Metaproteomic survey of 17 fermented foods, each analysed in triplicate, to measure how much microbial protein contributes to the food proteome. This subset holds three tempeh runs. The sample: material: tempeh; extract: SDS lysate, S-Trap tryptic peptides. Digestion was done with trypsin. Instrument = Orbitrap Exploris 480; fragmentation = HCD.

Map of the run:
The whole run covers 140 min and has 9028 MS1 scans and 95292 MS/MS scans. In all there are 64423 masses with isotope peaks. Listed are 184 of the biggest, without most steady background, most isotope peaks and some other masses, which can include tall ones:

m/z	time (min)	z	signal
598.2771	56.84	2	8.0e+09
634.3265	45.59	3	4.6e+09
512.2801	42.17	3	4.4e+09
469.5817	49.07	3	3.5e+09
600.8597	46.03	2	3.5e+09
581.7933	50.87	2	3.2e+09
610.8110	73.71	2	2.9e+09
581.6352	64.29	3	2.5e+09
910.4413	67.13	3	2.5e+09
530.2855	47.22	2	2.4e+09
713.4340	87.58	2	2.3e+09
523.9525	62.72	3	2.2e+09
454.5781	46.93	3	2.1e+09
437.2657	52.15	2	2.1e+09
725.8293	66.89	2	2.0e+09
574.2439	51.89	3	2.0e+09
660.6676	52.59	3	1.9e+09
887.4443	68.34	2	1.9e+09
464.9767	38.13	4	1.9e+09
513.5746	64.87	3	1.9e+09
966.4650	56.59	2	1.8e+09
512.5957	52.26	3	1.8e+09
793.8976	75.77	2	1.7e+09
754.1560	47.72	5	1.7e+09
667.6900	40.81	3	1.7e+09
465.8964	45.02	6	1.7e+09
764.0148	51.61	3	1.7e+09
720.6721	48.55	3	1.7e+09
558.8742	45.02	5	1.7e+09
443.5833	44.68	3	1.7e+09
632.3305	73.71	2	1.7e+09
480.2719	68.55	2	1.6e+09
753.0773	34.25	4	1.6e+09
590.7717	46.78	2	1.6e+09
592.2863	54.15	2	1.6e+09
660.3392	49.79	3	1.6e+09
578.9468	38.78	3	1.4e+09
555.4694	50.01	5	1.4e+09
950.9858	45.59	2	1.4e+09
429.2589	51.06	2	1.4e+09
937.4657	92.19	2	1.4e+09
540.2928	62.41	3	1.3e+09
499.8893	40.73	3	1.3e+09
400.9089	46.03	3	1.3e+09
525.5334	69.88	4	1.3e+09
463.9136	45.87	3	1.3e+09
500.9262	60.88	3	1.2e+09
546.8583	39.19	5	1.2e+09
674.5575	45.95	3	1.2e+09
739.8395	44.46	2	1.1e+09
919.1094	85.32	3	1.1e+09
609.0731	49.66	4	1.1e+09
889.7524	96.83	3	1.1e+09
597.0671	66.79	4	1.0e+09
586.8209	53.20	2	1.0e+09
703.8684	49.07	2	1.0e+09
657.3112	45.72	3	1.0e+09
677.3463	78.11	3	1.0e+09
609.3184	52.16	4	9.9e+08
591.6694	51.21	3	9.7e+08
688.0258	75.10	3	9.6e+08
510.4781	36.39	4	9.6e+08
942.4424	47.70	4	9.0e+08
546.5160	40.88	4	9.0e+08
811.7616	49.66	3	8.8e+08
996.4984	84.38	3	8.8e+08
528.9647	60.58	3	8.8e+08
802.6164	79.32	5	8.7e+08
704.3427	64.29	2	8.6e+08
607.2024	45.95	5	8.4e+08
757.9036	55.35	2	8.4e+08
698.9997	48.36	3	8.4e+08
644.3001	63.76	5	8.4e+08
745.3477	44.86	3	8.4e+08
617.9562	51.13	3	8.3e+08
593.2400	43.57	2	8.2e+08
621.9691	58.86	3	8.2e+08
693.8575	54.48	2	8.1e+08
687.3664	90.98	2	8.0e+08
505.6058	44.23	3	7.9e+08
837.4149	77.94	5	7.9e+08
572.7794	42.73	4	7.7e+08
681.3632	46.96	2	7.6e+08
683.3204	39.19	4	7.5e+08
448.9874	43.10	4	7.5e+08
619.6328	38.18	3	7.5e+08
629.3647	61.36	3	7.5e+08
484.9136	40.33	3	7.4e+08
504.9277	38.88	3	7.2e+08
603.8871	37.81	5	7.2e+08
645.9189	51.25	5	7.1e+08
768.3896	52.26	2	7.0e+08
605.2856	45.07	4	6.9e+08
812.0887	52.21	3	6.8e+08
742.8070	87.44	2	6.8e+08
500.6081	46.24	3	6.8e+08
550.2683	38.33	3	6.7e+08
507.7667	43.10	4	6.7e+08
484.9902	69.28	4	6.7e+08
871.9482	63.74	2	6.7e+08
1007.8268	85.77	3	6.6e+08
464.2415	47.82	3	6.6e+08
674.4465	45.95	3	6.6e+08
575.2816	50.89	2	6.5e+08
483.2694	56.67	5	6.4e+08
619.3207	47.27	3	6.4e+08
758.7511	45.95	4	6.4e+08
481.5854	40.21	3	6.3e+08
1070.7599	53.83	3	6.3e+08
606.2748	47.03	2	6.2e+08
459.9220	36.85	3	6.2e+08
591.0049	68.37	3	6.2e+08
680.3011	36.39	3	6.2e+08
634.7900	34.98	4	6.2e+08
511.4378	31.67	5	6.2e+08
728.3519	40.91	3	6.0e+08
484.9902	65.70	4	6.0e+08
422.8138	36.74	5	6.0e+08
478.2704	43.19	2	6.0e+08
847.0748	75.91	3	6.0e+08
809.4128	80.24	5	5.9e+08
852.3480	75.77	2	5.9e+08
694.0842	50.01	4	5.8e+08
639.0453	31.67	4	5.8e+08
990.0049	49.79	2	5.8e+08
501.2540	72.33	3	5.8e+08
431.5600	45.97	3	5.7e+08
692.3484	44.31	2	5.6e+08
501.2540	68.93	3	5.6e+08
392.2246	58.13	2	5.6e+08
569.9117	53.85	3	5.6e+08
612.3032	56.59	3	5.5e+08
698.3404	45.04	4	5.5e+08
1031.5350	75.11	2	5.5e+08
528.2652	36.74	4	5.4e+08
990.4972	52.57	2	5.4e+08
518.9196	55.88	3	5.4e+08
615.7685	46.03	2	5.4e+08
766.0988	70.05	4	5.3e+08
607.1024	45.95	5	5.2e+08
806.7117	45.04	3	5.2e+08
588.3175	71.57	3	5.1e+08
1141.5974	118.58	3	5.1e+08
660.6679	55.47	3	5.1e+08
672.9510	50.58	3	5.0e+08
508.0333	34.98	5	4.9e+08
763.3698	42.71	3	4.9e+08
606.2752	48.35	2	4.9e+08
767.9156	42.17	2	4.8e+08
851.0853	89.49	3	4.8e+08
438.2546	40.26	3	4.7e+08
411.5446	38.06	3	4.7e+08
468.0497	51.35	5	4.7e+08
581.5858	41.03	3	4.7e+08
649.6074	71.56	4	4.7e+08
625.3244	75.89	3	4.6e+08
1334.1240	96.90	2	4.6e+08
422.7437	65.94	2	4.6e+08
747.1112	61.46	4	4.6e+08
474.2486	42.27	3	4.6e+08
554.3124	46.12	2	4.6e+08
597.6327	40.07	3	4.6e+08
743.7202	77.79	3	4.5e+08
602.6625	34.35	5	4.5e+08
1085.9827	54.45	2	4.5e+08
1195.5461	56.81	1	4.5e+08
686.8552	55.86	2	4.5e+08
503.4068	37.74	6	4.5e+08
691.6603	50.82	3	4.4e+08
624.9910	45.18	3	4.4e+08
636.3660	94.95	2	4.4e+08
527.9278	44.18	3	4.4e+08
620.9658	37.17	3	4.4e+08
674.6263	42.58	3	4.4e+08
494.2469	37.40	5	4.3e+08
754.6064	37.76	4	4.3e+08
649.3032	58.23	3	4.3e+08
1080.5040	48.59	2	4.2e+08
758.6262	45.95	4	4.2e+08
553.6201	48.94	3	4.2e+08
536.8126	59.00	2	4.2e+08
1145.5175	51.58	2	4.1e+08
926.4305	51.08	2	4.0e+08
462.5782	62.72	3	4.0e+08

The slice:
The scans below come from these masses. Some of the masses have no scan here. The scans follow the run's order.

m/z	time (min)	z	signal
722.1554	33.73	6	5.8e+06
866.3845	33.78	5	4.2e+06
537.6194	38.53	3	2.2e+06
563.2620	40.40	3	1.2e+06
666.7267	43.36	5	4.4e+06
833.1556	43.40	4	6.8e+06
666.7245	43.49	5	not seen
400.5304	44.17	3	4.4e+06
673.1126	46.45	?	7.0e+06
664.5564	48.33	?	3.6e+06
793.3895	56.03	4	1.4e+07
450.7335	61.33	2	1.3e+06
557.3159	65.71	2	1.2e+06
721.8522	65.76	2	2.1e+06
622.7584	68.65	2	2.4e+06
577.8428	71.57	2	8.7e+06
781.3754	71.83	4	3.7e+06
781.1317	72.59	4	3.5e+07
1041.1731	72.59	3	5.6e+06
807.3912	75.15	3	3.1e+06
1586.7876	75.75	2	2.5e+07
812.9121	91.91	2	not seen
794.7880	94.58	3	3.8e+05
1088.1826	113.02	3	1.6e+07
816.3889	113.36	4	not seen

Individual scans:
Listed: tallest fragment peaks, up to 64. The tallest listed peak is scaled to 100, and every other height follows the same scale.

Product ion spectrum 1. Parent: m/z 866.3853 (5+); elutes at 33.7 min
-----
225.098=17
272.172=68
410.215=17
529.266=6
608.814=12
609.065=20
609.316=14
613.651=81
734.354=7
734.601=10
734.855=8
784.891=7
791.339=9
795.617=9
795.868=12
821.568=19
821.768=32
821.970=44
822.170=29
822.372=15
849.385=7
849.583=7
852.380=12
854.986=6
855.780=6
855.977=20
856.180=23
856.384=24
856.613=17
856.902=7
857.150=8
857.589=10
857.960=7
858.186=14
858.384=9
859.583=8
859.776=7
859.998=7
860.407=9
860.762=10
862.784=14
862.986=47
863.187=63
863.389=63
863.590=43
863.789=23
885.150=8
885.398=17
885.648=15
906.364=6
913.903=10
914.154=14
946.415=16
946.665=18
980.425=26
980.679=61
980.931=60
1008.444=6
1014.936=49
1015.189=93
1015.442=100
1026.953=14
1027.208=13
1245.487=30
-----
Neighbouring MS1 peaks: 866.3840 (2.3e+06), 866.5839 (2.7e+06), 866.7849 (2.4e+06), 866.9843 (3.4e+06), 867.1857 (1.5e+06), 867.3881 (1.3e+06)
Likeliest peptide: SHGKHEDDEDEDEEEDQPRPDHPPQRPSRPEQQEPR (confidence 60%); or another sequence or form (confidence 40%)
Fragment assignments: [(613.651, "y15^3"), (272.172, "y2"), (863.389, "precursor-NH3^5 iso2"), (863.187, "precursor-NH3^5 iso1"), (862.986, "precursor-NH3^5"), (821.970, "y34^5 iso2"), (863.590, "precursor-NH3^5 iso3"), (821.768, "y34^5 iso1"), (1245.487, "b21^2"), (822.170, "y34^5 iso3"), (821.568, "y34^5"), (410.215, "b4"), (225.098, "b2"), (862.784, "precursor-H2O^5"), (791.339, "b7"), (529.266, "y4"), (906.364, "b8")]

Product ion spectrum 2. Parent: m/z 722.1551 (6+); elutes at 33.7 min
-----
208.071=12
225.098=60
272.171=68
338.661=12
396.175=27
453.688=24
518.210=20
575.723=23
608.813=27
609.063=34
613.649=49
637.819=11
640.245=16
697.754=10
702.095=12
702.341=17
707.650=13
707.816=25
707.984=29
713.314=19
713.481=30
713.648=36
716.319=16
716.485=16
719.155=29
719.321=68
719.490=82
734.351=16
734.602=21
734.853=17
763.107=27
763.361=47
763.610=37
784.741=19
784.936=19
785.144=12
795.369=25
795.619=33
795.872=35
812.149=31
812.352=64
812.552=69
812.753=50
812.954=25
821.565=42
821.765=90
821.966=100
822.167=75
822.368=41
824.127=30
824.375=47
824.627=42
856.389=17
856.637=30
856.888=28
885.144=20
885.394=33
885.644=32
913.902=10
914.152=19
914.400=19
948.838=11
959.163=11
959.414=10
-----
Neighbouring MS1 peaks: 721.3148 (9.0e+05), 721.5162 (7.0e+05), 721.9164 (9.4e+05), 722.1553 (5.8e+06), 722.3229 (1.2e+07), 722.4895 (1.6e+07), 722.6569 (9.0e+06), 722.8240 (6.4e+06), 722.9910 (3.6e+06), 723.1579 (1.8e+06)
Likeliest peptide: SHGKHEDDEDEDEEEDQPRPDHPPQRPSRPEQQEPR (confidence 90%)
Fragment assignments: [(719.490, "precursor-NH3^6 iso1"), (272.171, "y2"), (719.321, "precursor-NH3^6"), (225.098, "b2"), (613.649, "y15^3"), (719.155, "precursor-H2O^6"), (707.984, "y35^6 iso2"), (396.175, "b7^2"), (707.816, "y35^6 iso1"), (453.688, "b8^2"), (575.723, "b10^2"), (518.210, "b9^2"), (640.245, "b11^2"), (707.650, "y35^6"), (338.661, "b6^2"), (948.838, "b16^2"), (697.754, "b12^2")]

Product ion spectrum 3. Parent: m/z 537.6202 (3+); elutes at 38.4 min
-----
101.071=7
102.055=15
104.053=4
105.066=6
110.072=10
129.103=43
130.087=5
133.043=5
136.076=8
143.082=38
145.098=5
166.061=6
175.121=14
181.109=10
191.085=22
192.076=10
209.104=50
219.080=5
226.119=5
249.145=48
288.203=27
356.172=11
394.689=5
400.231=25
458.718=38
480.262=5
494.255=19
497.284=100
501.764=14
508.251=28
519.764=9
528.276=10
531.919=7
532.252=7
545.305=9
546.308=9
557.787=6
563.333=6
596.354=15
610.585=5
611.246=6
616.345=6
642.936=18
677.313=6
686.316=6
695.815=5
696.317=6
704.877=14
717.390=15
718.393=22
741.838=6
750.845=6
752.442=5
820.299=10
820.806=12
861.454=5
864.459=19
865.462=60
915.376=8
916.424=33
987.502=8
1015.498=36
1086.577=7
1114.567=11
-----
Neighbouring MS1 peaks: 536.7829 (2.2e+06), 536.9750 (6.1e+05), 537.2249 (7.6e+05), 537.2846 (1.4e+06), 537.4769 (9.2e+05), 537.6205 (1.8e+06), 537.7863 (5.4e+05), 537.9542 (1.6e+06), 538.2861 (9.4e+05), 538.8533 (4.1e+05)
Likeliest peptide: TTHRYEAGVVPPGAR (confidence 99%)
Fragment assignments: [(497.284, "y5"), (249.145, "y5^2"), (458.718, "b8^2"), (1015.498, "b9"), (916.424, "b8"), (508.251, "b9^2"), (400.231, "y4"), (596.354, "y6"), (102.055, "E immonium"), (704.877, "y13^2"), (175.121, "y1"), (1114.567, "b10"), (110.072, "H immonium"), (136.076, "Y immonium"), (987.502, "a9"), (1086.577, "a10"), (557.787, "b10^2"), (480.262, "y5-NH3"), (394.689, "b6^2"), (752.442, "y8"), (226.119, "int PGA")]

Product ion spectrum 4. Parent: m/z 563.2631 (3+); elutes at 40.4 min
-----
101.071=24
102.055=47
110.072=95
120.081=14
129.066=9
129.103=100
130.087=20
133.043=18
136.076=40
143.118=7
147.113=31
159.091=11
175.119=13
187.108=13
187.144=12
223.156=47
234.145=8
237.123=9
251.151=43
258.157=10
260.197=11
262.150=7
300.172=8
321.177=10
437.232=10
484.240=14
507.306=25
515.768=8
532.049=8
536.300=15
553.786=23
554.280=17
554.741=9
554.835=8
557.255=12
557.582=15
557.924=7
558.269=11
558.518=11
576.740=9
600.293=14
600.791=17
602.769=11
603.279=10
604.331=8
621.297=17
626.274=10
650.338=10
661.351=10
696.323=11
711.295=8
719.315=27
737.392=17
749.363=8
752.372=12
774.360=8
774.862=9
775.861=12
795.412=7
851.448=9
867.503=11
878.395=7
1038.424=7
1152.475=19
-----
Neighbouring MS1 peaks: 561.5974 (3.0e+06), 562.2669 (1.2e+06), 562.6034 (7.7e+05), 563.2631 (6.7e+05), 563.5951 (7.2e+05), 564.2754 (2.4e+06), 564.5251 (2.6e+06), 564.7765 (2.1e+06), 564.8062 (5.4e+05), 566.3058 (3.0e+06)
Likeliest peptide: HLWVNC[Carbamidomethyl]EQHYSSK (confidence 99%)
Fragment assignments: [(129.103, "y1-H2O"), (110.072, "H immonium"), (223.156, "a2"), (102.055, "E immonium"), (251.151, "b2"), (136.076, "Y immonium"), (147.113, "y1"), (719.315, "y11^2"), (101.071, "Q immonium"), (130.087, "y1-NH3"), (1152.475, "y9"), (133.043, "C(cam) immonium"), (621.297, "y5"), (536.300, "b4"), (557.582, "precursor-NH3^3"), (484.240, "y4"), (775.861, "y12^2"), (557.255, "precursor-H2O^3"), (159.091, "W immonium"), (602.769, "b9^2"), (321.177, "y3"), (626.274, "y10^2"), (437.232, "b3"), (650.338, "b5"), (576.740, "y9^2"), (300.172, "int LW"), (234.145, "y2"), (749.363, "y6"), (1038.424, "y8"), (878.395, "y7")]

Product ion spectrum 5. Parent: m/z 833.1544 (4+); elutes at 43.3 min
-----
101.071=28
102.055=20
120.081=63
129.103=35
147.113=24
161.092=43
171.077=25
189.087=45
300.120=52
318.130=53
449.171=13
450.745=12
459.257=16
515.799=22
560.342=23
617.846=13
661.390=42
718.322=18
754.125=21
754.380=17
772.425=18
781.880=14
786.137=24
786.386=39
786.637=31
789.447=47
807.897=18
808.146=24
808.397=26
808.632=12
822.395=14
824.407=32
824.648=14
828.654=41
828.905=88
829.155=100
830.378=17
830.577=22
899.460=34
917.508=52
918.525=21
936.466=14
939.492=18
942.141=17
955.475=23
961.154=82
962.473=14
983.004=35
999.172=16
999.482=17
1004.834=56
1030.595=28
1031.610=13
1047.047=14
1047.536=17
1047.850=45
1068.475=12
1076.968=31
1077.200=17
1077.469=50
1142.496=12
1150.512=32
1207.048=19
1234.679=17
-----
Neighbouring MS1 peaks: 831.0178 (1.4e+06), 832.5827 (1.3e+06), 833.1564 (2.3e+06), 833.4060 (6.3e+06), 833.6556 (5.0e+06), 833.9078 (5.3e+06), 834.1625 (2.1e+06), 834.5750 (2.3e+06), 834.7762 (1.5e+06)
Likeliest peptide: TSEMGQSTKESAQSGKDNTQGFLQQTGEKVK (confidence 99%)
Fragment assignments: [(829.155, "precursor-NH3^4 iso1"), (828.905, "precursor-NH3^4"), (961.154, "y27^3"), (120.081, "F immonium"), (1004.834, "y28^3"), (318.130, "b3"), (917.508, "y8"), (300.120, "b3-H2O"), (1077.469, "b21^2 iso1"), (789.447, "y7"), (1047.850, "y29^3"), (189.087, "b2"), (161.092, "a2"), (661.390, "y6"), (828.654, "precursor-H2O^4"), (786.386, "y29^4 iso1"), (129.103, "y1-H2O"), (983.004, "y18^2"), (899.460, "y25^3"), (1150.512, "b22^2"), (1076.968, "b21^2"), (786.637, "y29^4 iso2"), (1030.595, "y9"), (101.071, "Q immonium"), (808.397, "y30^4 iso2"), (171.077, "b2-H2O"), (786.137, "y29^4"), (147.113, "y1"), (808.146, "y30^4 iso1"), (560.342, "y5"), (515.799, "y9^2"), (102.055, "E immonium"), (1207.048, "b23^2"), (807.897, "y30^4"), (939.492, "y17^2"), (772.425, "y7-NH3"), (718.322, "b21^3"), (942.141, "y26^3"), (1234.679, "y11"), (459.257, "y8^2"), (1047.047, "y19^2"), (449.171, "b4"), (617.846, "y11^2"), (450.745, "y8-NH3^2"), (1068.475, "b21-NH3^2")]

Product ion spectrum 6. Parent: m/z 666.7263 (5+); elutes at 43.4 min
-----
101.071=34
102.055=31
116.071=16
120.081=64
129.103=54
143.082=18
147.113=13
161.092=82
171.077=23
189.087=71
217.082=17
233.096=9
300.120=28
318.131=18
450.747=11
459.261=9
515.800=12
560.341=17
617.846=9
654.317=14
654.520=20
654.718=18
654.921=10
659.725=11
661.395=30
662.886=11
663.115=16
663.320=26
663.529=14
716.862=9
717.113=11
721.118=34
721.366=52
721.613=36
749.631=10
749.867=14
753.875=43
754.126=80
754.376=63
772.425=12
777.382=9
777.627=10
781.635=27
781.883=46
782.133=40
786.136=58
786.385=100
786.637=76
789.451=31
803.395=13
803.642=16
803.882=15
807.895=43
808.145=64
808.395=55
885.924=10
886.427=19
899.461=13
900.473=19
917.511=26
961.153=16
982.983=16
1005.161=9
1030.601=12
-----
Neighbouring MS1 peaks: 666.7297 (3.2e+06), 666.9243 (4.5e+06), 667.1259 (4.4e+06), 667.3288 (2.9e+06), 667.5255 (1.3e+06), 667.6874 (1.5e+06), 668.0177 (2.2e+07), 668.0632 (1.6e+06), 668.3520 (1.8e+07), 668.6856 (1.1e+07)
The same neutral mass as scan 5, in a different charge state and at about the same time. Shared peaks include that scan's y7, y8, y8^2, y9, y9^2, y11^2, y25^3 and y27^3.
Likeliest peptide: TSEMGQSTKESAQSGKDNTQGFLQQTGEKVK (confidence 90%)
Fragment assignments: [(161.092, "a2"), (189.087, "b2"), (120.081, "F immonium"), (129.103, "y1-H2O"), (101.071, "Q immonium"), (789.451, "y7"), (102.055, "E immonium"), (661.395, "y6"), (300.120, "b3-H2O"), (917.511, "y8"), (663.320, "precursor-NH3^5"), (171.077, "b2-H2O"), (900.473, "y8-NH3"), (318.131, "b3"), (560.341, "y5"), (961.153, "y27^3"), (899.461, "y25^3"), (147.113, "y1"), (1030.601, "y9"), (772.425, "y7-NH3"), (515.800, "y9^2"), (450.747, "y8-NH3^2"), (459.261, "y8^2"), (617.846, "y11^2")]

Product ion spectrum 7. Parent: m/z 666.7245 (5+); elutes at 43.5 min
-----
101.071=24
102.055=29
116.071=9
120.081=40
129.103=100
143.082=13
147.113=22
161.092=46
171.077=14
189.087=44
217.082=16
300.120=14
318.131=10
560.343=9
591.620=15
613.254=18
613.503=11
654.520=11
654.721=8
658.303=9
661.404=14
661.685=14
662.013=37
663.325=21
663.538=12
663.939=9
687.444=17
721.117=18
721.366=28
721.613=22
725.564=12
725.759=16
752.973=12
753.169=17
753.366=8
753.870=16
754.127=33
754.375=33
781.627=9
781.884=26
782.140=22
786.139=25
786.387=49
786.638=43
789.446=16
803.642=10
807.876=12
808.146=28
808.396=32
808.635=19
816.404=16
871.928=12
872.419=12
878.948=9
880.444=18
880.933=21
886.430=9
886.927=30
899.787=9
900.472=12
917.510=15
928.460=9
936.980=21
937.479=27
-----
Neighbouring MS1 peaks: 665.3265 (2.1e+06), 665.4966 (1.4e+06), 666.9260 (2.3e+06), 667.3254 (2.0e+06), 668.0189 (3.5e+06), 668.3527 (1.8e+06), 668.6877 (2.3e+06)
The same neutral mass as scan 5, at another charge and at about the same time. Recurring here: that scan's b2, b3, y1, y5, y7 and y8.
Likeliest peptide: TSEMGQSTKESAQSGKDNTQGFLQQTGEKVK (confidence 60%); or another sequence or form (confidence 40%)
Fragment assignments: [(129.103, "y1-H2O"), (161.092, "a2"), (189.087, "b2"), (120.081, "F immonium"), (102.055, "E immonium"), (101.071, "Q immonium"), (147.113, "y1"), (663.325, "precursor-NH3^5"), (789.446, "y7"), (917.510, "y8"), (300.120, "b3-H2O"), (171.077, "b2-H2O"), (900.472, "y8-NH3"), (318.131, "b3"), (560.343, "y5")]

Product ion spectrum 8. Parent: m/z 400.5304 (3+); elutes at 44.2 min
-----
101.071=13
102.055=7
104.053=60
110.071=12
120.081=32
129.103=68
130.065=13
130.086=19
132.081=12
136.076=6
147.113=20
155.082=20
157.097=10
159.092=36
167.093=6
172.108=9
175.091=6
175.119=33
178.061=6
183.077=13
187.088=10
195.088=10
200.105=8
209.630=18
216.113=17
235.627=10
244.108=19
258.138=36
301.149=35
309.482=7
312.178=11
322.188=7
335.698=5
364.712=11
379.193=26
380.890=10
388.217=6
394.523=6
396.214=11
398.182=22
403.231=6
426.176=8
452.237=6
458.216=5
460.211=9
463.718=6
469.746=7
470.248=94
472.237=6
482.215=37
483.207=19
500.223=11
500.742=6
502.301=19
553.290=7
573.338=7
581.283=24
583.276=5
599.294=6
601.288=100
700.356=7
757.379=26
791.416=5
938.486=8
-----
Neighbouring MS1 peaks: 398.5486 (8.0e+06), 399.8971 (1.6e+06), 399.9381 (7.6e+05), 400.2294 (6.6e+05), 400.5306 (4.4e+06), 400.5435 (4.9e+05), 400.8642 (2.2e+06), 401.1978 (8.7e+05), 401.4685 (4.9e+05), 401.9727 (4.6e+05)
Likeliest peptide: QAGWGVMASHR (confidence 99%)
Fragment assignments: [(601.288, "y5"), (470.248, "y4"), (129.103, "int GV-CO"), (104.053, "M immonium"), (482.215, "b5-H2O"), (159.092, "W immonium"), (301.149, "y5^2"), (175.119, "y1"), (379.193, "y7^2"), (757.379, "y7"), (581.283, "b6-H2O"), (244.108, "int GW"), (216.113, "int GW-CO"), (183.077, "b2-NH3"), (101.071, "a1"), (110.071, "H immonium"), (312.178, "y2"), (500.223, "b5"), (235.627, "y4^2"), (157.097, "int GV"), (172.108, "a2"), (200.105, "b2"), (426.176, "b4-NH3"), (700.356, "y6"), (599.294, "b6"), (452.237, "y4-H2O"), (463.718, "y8-NH3^2"), (500.742, "y9^2"), (394.523, "precursor-H2O^3"), (472.237, "y8^2"), (583.276, "y5-H2O")]

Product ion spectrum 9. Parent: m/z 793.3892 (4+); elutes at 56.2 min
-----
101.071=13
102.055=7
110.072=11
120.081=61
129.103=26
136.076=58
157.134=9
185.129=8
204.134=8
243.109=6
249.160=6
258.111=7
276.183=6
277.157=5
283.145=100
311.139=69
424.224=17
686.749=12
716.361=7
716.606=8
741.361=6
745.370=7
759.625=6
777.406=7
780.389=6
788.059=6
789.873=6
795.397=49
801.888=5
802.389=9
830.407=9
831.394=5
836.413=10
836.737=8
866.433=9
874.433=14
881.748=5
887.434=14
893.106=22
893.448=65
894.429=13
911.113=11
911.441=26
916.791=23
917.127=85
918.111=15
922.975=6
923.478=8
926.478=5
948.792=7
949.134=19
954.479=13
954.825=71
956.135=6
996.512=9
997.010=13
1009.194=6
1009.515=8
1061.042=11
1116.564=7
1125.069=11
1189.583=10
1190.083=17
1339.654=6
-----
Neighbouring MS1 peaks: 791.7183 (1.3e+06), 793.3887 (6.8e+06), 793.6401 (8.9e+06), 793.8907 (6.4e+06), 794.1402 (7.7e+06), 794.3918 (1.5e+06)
Likeliest peptide: FYLAGNQEQEFLKYQQEQGGHQSQKGK (confidence 60%); or another sequence or form (confidence 40%)
Fragment assignments: [(283.145, "a2"), (311.139, "b2"), (120.081, "F immonium"), (136.076, "Y immonium"), (129.103, "y1-H2O"), (424.224, "b3"), (101.071, "Q immonium"), (110.072, "H immonium"), (866.433, "b14^2"), (802.389, "y14^2 iso1"), (204.134, "y2"), (102.055, "E immonium"), (243.109, "int AGN"), (801.888, "y14^2"), (926.478, "y9")]

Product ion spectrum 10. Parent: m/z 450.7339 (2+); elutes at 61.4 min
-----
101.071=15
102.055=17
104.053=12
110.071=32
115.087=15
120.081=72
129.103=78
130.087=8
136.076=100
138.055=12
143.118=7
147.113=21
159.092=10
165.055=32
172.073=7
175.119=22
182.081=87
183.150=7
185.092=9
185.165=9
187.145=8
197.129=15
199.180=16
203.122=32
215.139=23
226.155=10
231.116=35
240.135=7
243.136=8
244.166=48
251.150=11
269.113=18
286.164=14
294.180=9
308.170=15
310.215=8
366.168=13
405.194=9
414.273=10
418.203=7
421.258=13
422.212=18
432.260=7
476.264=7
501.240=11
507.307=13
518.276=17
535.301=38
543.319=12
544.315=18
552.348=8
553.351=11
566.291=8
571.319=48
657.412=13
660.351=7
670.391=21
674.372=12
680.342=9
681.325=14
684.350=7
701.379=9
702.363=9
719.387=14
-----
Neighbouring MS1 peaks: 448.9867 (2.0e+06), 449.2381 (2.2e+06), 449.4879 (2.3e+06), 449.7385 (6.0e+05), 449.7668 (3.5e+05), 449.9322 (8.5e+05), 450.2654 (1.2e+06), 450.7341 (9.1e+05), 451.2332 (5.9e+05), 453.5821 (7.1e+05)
Likeliest peptide: NGLHLPSY (confidence 98%)
Fragment assignments: [(136.076, "Y immonium"), (182.081, "y1"), (535.301, "b5"), (110.071, "H immonium"), (422.212, "b4"), (269.113, "y2"), (518.276, "b5-NH3"), (308.170, "b6-NH3^2"), (719.387, "b7"), (507.307, "a5"), (366.168, "y3"), (421.258, "int GLHL"), (701.379, "b7-H2O"), (702.363, "b7-NH3"), (405.194, "b4-NH3"), (172.073, "b2")]

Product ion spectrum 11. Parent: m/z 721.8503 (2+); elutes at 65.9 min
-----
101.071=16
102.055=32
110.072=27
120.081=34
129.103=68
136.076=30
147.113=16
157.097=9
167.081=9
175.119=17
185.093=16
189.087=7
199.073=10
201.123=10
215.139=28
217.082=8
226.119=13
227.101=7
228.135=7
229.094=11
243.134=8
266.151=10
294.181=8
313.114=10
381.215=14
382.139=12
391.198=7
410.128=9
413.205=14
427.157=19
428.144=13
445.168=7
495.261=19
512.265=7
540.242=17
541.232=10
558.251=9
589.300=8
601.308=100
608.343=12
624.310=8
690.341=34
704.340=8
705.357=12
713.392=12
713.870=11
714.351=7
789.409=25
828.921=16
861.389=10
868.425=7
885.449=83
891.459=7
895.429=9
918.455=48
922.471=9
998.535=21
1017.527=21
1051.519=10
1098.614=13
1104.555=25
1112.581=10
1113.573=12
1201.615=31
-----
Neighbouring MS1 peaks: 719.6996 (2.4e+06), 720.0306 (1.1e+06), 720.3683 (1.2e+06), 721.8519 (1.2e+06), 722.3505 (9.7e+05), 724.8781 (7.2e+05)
Likeliest peptide: ESNNLYNLNSFK (confidence 99%)
Fragment assignments: [(885.449, "y7"), (129.103, "y1-H2O"), (120.081, "F immonium"), (102.055, "a1"), (136.076, "Y immonium"), (998.535, "y8"), (427.157, "b4-H2O"), (495.261, "y4"), (540.242, "b5-H2O"), (147.113, "y1"), (381.215, "y3"), (428.144, "b4-NH3"), (608.343, "y5"), (705.357, "y6-NH3"), (313.114, "b3-H2O"), (1112.581, "y9"), (541.232, "b5-NH3"), (199.073, "b2-H2O"), (558.251, "b5"), (294.181, "y2"), (217.082, "b2"), (445.168, "b4"), (391.198, "int NLY"), (868.425, "y7-NH3"), (189.087, "a2")]
Probably co-isolated: ELPSVEVTEEGVR, charge 2, m/z 722.37; its peaks: y1 175.119, b2 243.134, y5 589.300, y6 690.341, y7 789.409, y8 918.455, y9 1017.527, y10 1104.555, y11 1201.615

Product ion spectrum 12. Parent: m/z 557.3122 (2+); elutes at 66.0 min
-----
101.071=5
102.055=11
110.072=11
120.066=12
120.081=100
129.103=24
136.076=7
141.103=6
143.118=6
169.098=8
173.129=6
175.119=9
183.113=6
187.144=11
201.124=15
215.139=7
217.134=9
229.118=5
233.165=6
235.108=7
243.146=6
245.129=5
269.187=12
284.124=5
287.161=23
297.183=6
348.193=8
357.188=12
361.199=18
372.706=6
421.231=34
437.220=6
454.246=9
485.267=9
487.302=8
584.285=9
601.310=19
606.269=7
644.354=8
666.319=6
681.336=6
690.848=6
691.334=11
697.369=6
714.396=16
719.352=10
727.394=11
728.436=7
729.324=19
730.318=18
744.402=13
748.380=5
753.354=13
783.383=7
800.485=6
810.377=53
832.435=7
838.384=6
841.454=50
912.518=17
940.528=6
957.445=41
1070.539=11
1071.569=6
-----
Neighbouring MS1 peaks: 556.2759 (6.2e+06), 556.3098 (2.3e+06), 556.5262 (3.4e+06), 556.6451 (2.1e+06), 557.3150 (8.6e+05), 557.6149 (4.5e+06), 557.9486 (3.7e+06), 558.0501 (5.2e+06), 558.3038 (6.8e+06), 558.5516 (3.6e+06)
Likeliest peptide: APLLIGC[Carbamidomethyl]DVR (confidence 20%); or APLIIGC[Carbamidomethyl]DVR (confidence 20%); or APLLLGC[Carbamidomethyl]DVR (confidence 20%); or another sequence or form (confidence 40%)
The sequence fits with Ile and with Leu.
Fragment assignments, taking the likeliest candidate: [(719.352, "y6"), (175.119, "y1"), (169.098, "b2"), (606.269, "y5"), (832.435, "y7"), (141.103, "a2")]

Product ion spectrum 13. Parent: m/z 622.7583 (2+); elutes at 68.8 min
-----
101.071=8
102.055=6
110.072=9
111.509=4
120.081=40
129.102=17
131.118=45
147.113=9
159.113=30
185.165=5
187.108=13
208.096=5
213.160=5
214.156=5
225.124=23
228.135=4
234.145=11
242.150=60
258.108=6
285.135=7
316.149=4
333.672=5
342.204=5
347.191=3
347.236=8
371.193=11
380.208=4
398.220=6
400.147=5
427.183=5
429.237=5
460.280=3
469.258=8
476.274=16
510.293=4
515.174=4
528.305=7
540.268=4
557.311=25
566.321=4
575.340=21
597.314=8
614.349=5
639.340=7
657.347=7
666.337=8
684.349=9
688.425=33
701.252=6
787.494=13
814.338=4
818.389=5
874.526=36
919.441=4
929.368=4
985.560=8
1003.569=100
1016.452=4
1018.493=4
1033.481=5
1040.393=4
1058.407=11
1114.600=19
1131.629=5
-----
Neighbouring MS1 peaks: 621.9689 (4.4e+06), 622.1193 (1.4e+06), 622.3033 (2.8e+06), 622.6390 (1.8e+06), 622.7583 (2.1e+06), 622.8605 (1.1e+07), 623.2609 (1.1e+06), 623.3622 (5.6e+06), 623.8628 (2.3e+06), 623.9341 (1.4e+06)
Likeliest peptide: SVEDIWDHED (confidence 90%)
Fragment assignments: [(159.113, "a2"), (187.108, "b2"), (1058.407, "y8"), (110.072, "H immonium"), (701.252, "y5"), (102.055, "E immonium"), (400.147, "y3"), (929.368, "y7"), (316.149, "b3"), (515.174, "y4"), (1040.393, "y8-H2O"), (814.338, "y6")]
Probably co-isolated: HFLAQSFNTNEDIAEK, charge 3, m/z 621.97; its peaks: y1 147.113, b2 285.135, y3 347.191, b3 398.220, y4 460.280, b4 469.258, b5 597.314, b6 684.349, y7 818.389, y8 919.441, y9 1033.481

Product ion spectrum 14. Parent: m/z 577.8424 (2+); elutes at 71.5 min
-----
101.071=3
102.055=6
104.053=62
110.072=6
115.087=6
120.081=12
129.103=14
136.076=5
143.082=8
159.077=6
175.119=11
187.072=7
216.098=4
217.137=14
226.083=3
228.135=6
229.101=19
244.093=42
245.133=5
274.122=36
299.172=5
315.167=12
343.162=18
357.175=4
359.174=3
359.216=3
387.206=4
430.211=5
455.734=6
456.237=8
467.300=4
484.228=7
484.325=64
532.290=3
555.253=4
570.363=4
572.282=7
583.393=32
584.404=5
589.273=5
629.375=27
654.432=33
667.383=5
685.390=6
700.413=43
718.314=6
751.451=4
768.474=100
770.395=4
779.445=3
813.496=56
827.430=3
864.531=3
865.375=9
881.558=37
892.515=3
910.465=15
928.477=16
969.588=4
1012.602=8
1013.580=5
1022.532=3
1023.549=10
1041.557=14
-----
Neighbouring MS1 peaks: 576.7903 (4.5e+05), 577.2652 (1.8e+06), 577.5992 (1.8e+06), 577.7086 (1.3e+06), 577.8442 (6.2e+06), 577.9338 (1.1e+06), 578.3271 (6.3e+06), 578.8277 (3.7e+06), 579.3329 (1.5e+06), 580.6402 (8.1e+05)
Likeliest peptide: AAMLNAVPIVR (confidence 99%)
Fragment assignments: [(768.474, "y7"), (484.325, "y4"), (104.053, "M immonium"), (881.558, "y8"), (274.122, "b3"), (654.432, "y6"), (583.393, "y5"), (217.137, "int ML-CO"), (175.119, "y1"), (143.082, "b2"), (1012.602, "y9"), (572.282, "b6"), (484.228, "b5-NH3"), (115.087, "a2"), (228.135, "int LN"), (299.172, "int LNA"), (245.133, "int ML"), (430.211, "int AMLN"), (467.300, "y4-NH3"), (387.206, "b4"), (751.451, "y7-NH3"), (864.531, "y8-NH3"), (359.174, "int MLN")]
Probably co-isolated: DAGVIAGLNVAR, charge 2, m/z 578.33; its peaks: b2 187.072, b3 244.093, b4 343.162, y6 629.375, y7 700.413, y8 813.496, y10 969.588

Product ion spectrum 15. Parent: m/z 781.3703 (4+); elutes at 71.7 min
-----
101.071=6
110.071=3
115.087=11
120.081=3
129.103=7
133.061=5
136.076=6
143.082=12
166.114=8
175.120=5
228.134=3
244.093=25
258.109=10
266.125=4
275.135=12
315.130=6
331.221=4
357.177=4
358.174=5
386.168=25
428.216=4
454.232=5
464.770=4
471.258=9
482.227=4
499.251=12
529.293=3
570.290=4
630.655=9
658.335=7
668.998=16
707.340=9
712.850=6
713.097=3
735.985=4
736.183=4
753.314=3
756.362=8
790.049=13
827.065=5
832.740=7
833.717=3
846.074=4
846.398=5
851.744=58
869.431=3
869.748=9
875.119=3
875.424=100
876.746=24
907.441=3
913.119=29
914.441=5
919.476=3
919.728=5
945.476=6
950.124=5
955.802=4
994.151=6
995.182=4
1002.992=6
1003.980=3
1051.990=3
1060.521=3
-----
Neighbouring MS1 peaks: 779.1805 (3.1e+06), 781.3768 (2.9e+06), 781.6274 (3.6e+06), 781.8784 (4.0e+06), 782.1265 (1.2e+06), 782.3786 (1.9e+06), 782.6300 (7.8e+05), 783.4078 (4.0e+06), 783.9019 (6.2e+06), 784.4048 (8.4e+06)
Likeliest peptide: AADQIAGQTFN[Deamidated]DVGRFDEEEGVVNVERR (confidence 60%); or AADQIAGQ[Deamidated]TFNDVGRFDEEEGVVNVERR (confidence 20%); or AADQIAGQTFNDVGRFDEEEGVVNVERR isolated at M+1 (confidence 10%); or another sequence or form (confidence 10%)
Fragment assignments, taking the likeliest candidate: [(875.424, "y23^3"), (851.744, "y22^3"), (913.119, "y24^3"), (386.168, "b4"), (244.093, "int DQ"), (668.998, "y17^3"), (790.049, "y20^3"), (499.251, "b5"), (143.082, "b2"), (115.087, "a2"), (258.109, "b3"), (707.340, "y18^3"), (471.258, "a5"), (630.655, "y16^3"), (166.114, "y2^2"), (756.362, "y19^3"), (658.335, "y11^2"), (832.740, "y21^3"), (315.130, "int ADQ"), (101.071, "Q immonium"), (994.151, "y26^3"), (945.476, "y16^2"), (1002.992, "y17^2"), (175.120, "y1"), (358.174, "a4"), (570.290, "b6"), (357.177, "int DQI"), (482.227, "b5-NH3"), (428.216, "int ADQI"), (464.770, "y8^2"), (955.802, "y25^3"), (331.221, "y2"), (120.081, "F immonium"), (529.293, "y9^2"), (1051.990, "y18-NH3^2")]

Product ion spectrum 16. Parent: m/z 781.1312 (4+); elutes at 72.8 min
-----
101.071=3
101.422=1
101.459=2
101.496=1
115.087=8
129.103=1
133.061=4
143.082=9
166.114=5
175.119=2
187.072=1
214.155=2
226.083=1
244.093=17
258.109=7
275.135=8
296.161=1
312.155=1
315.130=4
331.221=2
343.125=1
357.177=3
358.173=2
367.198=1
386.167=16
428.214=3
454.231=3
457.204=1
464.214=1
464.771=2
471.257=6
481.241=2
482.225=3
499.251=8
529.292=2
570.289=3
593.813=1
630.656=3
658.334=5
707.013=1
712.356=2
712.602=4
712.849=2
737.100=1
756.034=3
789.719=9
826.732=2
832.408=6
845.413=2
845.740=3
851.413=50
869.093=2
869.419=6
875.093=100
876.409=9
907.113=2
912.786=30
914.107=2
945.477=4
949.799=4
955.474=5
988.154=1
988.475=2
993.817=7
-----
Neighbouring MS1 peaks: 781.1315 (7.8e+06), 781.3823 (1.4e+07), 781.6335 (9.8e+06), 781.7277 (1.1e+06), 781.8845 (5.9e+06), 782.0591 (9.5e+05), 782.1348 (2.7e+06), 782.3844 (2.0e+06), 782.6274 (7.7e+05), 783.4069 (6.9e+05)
Likeliest peptide: AADQIAGQTFNDVGRFDEEEGVVNVERR (confidence 99%)
Fragment assignments: [(875.093, "y23^3"), (851.413, "y22^3"), (912.786, "y24^3"), (244.093, "int DQ"), (386.167, "b4"), (789.719, "y20^3"), (143.082, "b2"), (499.251, "b5"), (115.087, "a2"), (258.109, "b3"), (993.817, "y26^3"), (832.408, "y21^3"), (471.257, "a5"), (955.474, "y25^3"), (658.334, "y11^2"), (166.114, "y2^2"), (315.130, "int ADQ"), (945.477, "y16^2"), (101.071, "Q immonium"), (756.034, "y19^3"), (482.225, "b5-NH3"), (428.214, "int ADQI"), (630.656, "y16^3"), (570.289, "b6"), (357.177, "int DQI"), (331.221, "y2"), (464.771, "y8^2"), (175.119, "y1"), (358.173, "a4"), (481.241, "b5-H2O"), (529.292, "y9^2"), (593.813, "y10^2"), (187.072, "int AD"), (707.013, "y18^3")]

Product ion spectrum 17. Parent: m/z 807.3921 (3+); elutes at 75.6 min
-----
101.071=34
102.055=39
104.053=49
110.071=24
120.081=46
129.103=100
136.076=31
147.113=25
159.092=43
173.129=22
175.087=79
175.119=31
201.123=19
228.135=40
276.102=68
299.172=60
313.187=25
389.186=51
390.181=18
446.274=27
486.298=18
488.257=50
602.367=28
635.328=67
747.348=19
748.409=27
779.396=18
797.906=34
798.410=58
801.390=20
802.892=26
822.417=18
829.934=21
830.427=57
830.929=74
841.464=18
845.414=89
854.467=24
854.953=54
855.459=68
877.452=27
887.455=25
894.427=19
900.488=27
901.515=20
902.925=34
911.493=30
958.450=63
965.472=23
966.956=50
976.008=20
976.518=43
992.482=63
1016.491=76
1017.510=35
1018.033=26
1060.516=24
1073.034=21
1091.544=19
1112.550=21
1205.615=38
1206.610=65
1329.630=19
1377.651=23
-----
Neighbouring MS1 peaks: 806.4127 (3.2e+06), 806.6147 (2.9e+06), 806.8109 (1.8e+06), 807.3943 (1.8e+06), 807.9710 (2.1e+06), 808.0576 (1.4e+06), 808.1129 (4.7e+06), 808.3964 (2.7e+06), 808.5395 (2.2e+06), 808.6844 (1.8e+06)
Likeliest peptide: SGMLVQDPSKGNDVDEIFNQAR (confidence 99%)
Fragment assignments: [(845.414, "y15^2"), (1016.491, "y18^2"), (276.102, "b3"), (635.328, "y5"), (958.450, "b18-NH3^2"), (992.482, "y8"), (389.186, "b4"), (966.956, "b18^2"), (488.257, "b5"), (104.053, "M immonium"), (120.081, "F immonium"), (102.055, "E immonium"), (902.925, "y16^2"), (101.071, "Q immonium"), (175.119, "y1"), (877.452, "y7"), (748.409, "y6"), (313.187, "int PSK"), (1377.651, "y12"), (1073.034, "y19^2"), (801.390, "precursor-H2O^3"), (1091.544, "y9"), (390.181, "int FNQ")]

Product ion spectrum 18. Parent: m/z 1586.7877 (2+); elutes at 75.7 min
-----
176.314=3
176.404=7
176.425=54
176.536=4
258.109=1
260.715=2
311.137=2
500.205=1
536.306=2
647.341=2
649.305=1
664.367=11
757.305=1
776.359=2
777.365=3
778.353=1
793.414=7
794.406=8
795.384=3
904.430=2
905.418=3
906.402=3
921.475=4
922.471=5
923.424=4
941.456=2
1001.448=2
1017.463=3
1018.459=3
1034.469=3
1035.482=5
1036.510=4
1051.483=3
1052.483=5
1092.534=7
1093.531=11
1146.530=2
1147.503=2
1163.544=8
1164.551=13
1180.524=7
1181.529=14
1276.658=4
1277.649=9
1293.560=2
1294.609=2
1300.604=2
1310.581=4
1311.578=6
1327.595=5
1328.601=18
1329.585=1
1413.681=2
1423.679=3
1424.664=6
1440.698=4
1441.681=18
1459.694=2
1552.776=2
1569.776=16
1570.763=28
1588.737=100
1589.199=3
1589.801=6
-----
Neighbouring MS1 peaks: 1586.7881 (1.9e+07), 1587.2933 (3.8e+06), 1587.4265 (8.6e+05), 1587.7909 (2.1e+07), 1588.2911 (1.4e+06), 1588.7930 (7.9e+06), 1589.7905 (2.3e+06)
Likeliest peptide: FYLAGNQEQEFLKYQQEQGGHQSQKGK isolated at M+2 (confidence 60%); or another sequence or form (confidence 40%)
Fragment assignments: [(1328.601, "b11 iso1"), (1181.529, "b10 iso1"), (1180.524, "b10"), (1052.483, "b9 iso1"), (1327.595, "b11"), (922.471, "y16^2"), (923.424, "b8"), (1051.483, "b9"), (906.402, "b8-NH3"), (905.418, "b8-H2O"), (1294.609, "y12-NH3"), (311.137, "b2")]

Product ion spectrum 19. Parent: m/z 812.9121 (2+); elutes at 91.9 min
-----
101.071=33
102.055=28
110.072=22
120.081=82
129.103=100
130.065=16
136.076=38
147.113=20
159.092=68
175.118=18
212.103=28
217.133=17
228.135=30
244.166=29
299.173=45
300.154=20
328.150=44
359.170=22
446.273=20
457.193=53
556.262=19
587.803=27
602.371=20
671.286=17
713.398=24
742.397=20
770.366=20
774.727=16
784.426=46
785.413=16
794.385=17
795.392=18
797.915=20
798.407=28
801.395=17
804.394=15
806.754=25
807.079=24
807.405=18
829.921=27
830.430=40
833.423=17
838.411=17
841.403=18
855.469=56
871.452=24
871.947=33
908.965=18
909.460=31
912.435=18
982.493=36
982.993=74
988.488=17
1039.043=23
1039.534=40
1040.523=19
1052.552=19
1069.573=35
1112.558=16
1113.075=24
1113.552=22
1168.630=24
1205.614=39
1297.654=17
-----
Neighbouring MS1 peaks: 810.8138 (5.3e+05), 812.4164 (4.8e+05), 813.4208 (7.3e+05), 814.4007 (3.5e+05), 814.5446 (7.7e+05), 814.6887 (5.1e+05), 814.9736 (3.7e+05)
Likeliest peptide: [Acetyl]-ADVEVDVAAAAAAGQPK (confidence 99%)
Fragment assignments: [(129.103, "y1-H2O"), (855.469, "y10"), (457.193, "b4"), (784.426, "y9"), (328.150, "b3"), (1069.573, "y12"), (101.071, "Q immonium"), (244.166, "y2"), (102.055, "E immonium"), (713.398, "y8"), (1168.630, "y13"), (300.154, "a3"), (770.366, "b7"), (147.113, "y1"), (556.262, "b5"), (1052.552, "y12-NH3"), (841.403, "b8"), (912.435, "b9"), (1297.654, "y14"), (671.286, "b6"), (804.394, "precursor-NH3^2")]

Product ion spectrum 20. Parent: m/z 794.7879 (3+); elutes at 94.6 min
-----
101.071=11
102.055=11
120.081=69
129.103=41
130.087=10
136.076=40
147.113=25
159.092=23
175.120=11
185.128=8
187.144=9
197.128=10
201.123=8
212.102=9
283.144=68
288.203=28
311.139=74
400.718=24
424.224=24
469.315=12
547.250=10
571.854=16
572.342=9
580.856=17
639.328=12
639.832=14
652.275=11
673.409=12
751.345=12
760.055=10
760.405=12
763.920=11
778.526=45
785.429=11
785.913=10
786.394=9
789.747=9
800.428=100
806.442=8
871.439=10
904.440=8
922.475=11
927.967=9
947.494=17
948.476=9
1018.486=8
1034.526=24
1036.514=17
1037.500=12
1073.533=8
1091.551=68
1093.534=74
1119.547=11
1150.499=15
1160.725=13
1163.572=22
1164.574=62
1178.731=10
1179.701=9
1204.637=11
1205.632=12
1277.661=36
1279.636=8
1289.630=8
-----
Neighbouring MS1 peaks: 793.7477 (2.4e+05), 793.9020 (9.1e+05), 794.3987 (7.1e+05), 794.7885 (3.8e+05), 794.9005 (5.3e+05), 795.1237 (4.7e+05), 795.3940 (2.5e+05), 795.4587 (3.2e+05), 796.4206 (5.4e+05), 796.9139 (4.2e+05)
Likeliest peptide: KLNLPVLPTTTIGSFPQTADLR (confidence 90%)
Fragment assignments: [(800.428, "y7"), (120.081, "F immonium"), (1091.551, "y10"), (778.526, "b7"), (288.203, "y2"), (1034.526, "y9"), (400.718, "y7^2"), (580.856, "b11-H2O^2"), (947.494, "y8"), (1160.725, "b11-H2O"), (469.315, "b4"), (1205.632, "y11 iso1"), (175.120, "y1"), (101.071, "Q immonium"), (1204.637, "y11"), (1178.731, "b11"), (1073.533, "y10-H2O")]

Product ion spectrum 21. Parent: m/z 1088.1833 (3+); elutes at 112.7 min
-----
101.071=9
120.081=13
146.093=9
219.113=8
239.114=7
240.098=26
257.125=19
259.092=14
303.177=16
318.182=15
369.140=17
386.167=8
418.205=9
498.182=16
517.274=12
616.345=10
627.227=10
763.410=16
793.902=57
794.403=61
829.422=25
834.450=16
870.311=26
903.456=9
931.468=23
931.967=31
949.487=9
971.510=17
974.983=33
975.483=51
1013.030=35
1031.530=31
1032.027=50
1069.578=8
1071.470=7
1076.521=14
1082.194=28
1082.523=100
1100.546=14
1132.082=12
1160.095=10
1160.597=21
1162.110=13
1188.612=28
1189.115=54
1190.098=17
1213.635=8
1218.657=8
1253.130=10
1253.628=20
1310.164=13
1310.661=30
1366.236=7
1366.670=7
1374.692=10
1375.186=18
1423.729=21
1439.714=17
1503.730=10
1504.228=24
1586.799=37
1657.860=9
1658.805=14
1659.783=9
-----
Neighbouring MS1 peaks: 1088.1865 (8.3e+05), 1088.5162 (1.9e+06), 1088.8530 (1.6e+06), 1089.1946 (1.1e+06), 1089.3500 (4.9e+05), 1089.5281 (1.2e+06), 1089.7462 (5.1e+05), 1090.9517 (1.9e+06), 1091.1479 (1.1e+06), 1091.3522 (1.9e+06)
Likeliest peptide: QQEEENEGGSILSGFAPEFLEHAFVVDRQ (confidence 99%)
Fragment assignments: [(1082.523, "precursor-NH3^3"), (794.403, "y13^2 iso1"), (793.902, "y13^2"), (1189.115, "y22^2 iso1"), (975.483, "y17^2 iso1"), (1032.027, "y18^2 iso1"), (1586.799, "y13"), (974.983, "y17^2"), (931.967, "y16^2 iso1"), (1031.530, "y18^2"), (1310.661, "y24^2 iso1"), (1082.194, "precursor-H2O^3"), (1188.612, "y22^2"), (870.311, "b7-NH3"), (240.098, "b2-NH3"), (829.422, "y14^2"), (1504.228, "y27^2 iso1"), (931.468, "y16^2"), (1160.597, "y21^2 iso1"), (1253.628, "y23^2 iso1"), (257.125, "b2"), (369.140, "b3-NH3"), (971.510, "y8"), (303.177, "y2"), (834.450, "y7"), (498.182, "b4-NH3"), (763.410, "y6"), (318.182, "int AFV"), (259.092, "int EE"), (1100.546, "y9"), (120.081, "F immonium"), (1310.164, "y24^2"), (517.274, "y4"), (1253.130, "y23^2"), (616.345, "y5"), (627.227, "b5-NH3"), (1503.730, "y27^2"), (1160.095, "y21^2"), (101.071, "a1"), (1657.860, "y14"), (418.205, "y3"), (219.113, "int FA"), (1213.635, "y10"), (386.167, "b3"), (239.114, "b2-H2O")]

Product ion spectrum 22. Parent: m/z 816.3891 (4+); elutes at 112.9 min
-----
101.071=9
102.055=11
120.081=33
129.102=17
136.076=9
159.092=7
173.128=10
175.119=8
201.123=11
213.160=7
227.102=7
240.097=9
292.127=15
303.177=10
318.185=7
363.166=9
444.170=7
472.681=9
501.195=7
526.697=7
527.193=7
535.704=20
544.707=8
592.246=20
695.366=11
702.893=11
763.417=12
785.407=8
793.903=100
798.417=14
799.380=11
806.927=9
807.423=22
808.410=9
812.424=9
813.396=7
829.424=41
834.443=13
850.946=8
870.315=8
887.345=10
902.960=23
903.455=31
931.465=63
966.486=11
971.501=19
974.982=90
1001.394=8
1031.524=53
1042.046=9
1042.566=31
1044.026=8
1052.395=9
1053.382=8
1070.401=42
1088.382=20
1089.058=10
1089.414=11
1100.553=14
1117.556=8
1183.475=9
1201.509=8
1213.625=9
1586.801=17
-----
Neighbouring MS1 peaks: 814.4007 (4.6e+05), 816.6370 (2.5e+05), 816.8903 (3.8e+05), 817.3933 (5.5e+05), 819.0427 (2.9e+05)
The same neutral mass as scan 21, in a different charge state and at about the same time. Recurring here: that scan's y9, y10, y13, y13^2, y14^2, y16^2, y17^2 and y18^2.
Likeliest peptide: QQEEENEGGSILSGFAPEFLEHAFVVDRQ (confidence 99%)
Fragment assignments: [(793.903, "y13^2"), (974.982, "y17^2"), (931.465, "y16^2"), (1031.524, "y18^2"), (1070.401, "b10-H2O"), (829.424, "y14^2"), (120.081, "F immonium"), (903.455, "y15^2 iso1"), (902.960, "y15^2"), (971.501, "y8"), (1586.801, "y13"), (292.127, "int SGF"), (1100.553, "y9"), (834.443, "y7"), (763.417, "y6"), (201.123, "int SI"), (102.055, "E immonium"), (966.486, "y17-NH3^2"), (303.177, "y2"), (887.345, "b7"), (173.128, "int SI-CO"), (1183.475, "b11-H2O"), (363.166, "int SGFA"), (101.071, "a1"), (240.097, "b2-NH3"), (1213.625, "y10"), (1001.394, "b9"), (1201.509, "b11"), (870.315, "b7-NH3"), (318.185, "int AFV"), (227.102, "int PE")]

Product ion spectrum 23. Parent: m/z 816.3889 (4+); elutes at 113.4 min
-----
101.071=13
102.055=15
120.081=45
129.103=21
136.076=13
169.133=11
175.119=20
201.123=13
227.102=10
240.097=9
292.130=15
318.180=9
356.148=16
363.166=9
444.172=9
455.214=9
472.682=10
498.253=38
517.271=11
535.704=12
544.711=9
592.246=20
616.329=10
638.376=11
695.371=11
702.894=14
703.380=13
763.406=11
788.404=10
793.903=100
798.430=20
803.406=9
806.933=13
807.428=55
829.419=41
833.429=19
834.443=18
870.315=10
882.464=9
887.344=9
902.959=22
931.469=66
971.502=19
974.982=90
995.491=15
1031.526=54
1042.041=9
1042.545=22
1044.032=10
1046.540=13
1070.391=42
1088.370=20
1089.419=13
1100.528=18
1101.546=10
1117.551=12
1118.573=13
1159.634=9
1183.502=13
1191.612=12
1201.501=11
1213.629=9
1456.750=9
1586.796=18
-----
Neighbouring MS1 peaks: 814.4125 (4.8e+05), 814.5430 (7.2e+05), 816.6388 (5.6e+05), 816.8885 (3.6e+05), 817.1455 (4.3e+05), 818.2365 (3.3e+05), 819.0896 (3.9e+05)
Same precursor as scan 22 and at about the same time. The peaks in common include scan 22's y10, y13, y13^2, y14^2, y15^2, y16^2, y17^2 and y18^2.
Likeliest peptide: QQEEENEGGSILSGFAPEFLEHAFVVDRQ (confidence 90%)
Fragment assignments: [(793.903, "y13^2"), (974.982, "y17^2"), (931.469, "y16^2"), (1031.526, "y18^2"), (120.081, "F immonium"), (1070.391, "b10-H2O"), (829.419, "y14^2"), (902.959, "y15^2"), (971.502, "y8"), (1100.528, "y9"), (834.443, "y7"), (1586.796, "y13"), (102.055, "E immonium"), (292.130, "int SGF"), (1183.502, "b11-H2O"), (101.071, "a1"), (201.123, "int SI"), (517.271, "y4"), (763.406, "y6"), (1201.501, "b11"), (227.102, "int PE"), (870.315, "b7-NH3"), (1213.629, "y10"), (318.180, "int AFV"), (240.097, "b2-NH3"), (363.166, "int SGFA"), (887.344, "b7")]

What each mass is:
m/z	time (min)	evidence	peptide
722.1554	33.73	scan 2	SHGKHEDDEDEDEEEDQPRPDHPPQRPSRPEQQEPR
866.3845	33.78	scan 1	SHGKHEDDEDEDEEEDQPRPDHPPQRPSRPEQQEPR (uncertain)
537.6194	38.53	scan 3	TTHRYEAGVVPPGAR
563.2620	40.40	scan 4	HLWVNC[Carbamidomethyl]EQHYSSK
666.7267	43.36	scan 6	TSEMGQSTKESAQSGKDNTQGFLQQTGEKVK
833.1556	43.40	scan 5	TSEMGQSTKESAQSGKDNTQGFLQQTGEKVK
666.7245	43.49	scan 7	TSEMGQSTKESAQSGKDNTQGFLQQTGEKVK (uncertain)
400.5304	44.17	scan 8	QAGWGVMASHR
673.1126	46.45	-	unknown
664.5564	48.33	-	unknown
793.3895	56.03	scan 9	FYLAGNQEQEFLKYQQEQGGHQSQKGK (uncertain)
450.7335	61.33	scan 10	NGLHLPSY
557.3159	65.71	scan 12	APLLIGC[Carbamidomethyl]DVR (only a guess)
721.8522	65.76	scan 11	ESNNLYNLNSFK
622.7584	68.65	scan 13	SVEDIWDHED
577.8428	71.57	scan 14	AAMLNAVPIVR
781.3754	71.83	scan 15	AADQIAGQTFN[Deamidated]DVGRFDEEEGVVNVERR (modification uncertain)
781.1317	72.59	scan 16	AADQIAGQTFNDVGRFDEEEGVVNVERR
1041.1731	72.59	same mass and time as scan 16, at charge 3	AADQIAGQTFNDVGRFDEEEGVVNVERR
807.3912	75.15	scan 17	SGMLVQDPSKGNDVDEIFNQAR
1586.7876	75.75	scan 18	FYLAGNQEQEFLKYQQEQGGHQSQKGK isolated at M+2 (uncertain)
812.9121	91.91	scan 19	[Acetyl]-ADVEVDVAAAAAAGQPK
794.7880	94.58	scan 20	KLNLPVLPTTTIGSFPQTADLR
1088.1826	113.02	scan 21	QQEEENEGGSILSGFAPEFLEHAFVVDRQ
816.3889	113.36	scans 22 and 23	QQEEENEGGSILSGFAPEFLEHAFVVDRQ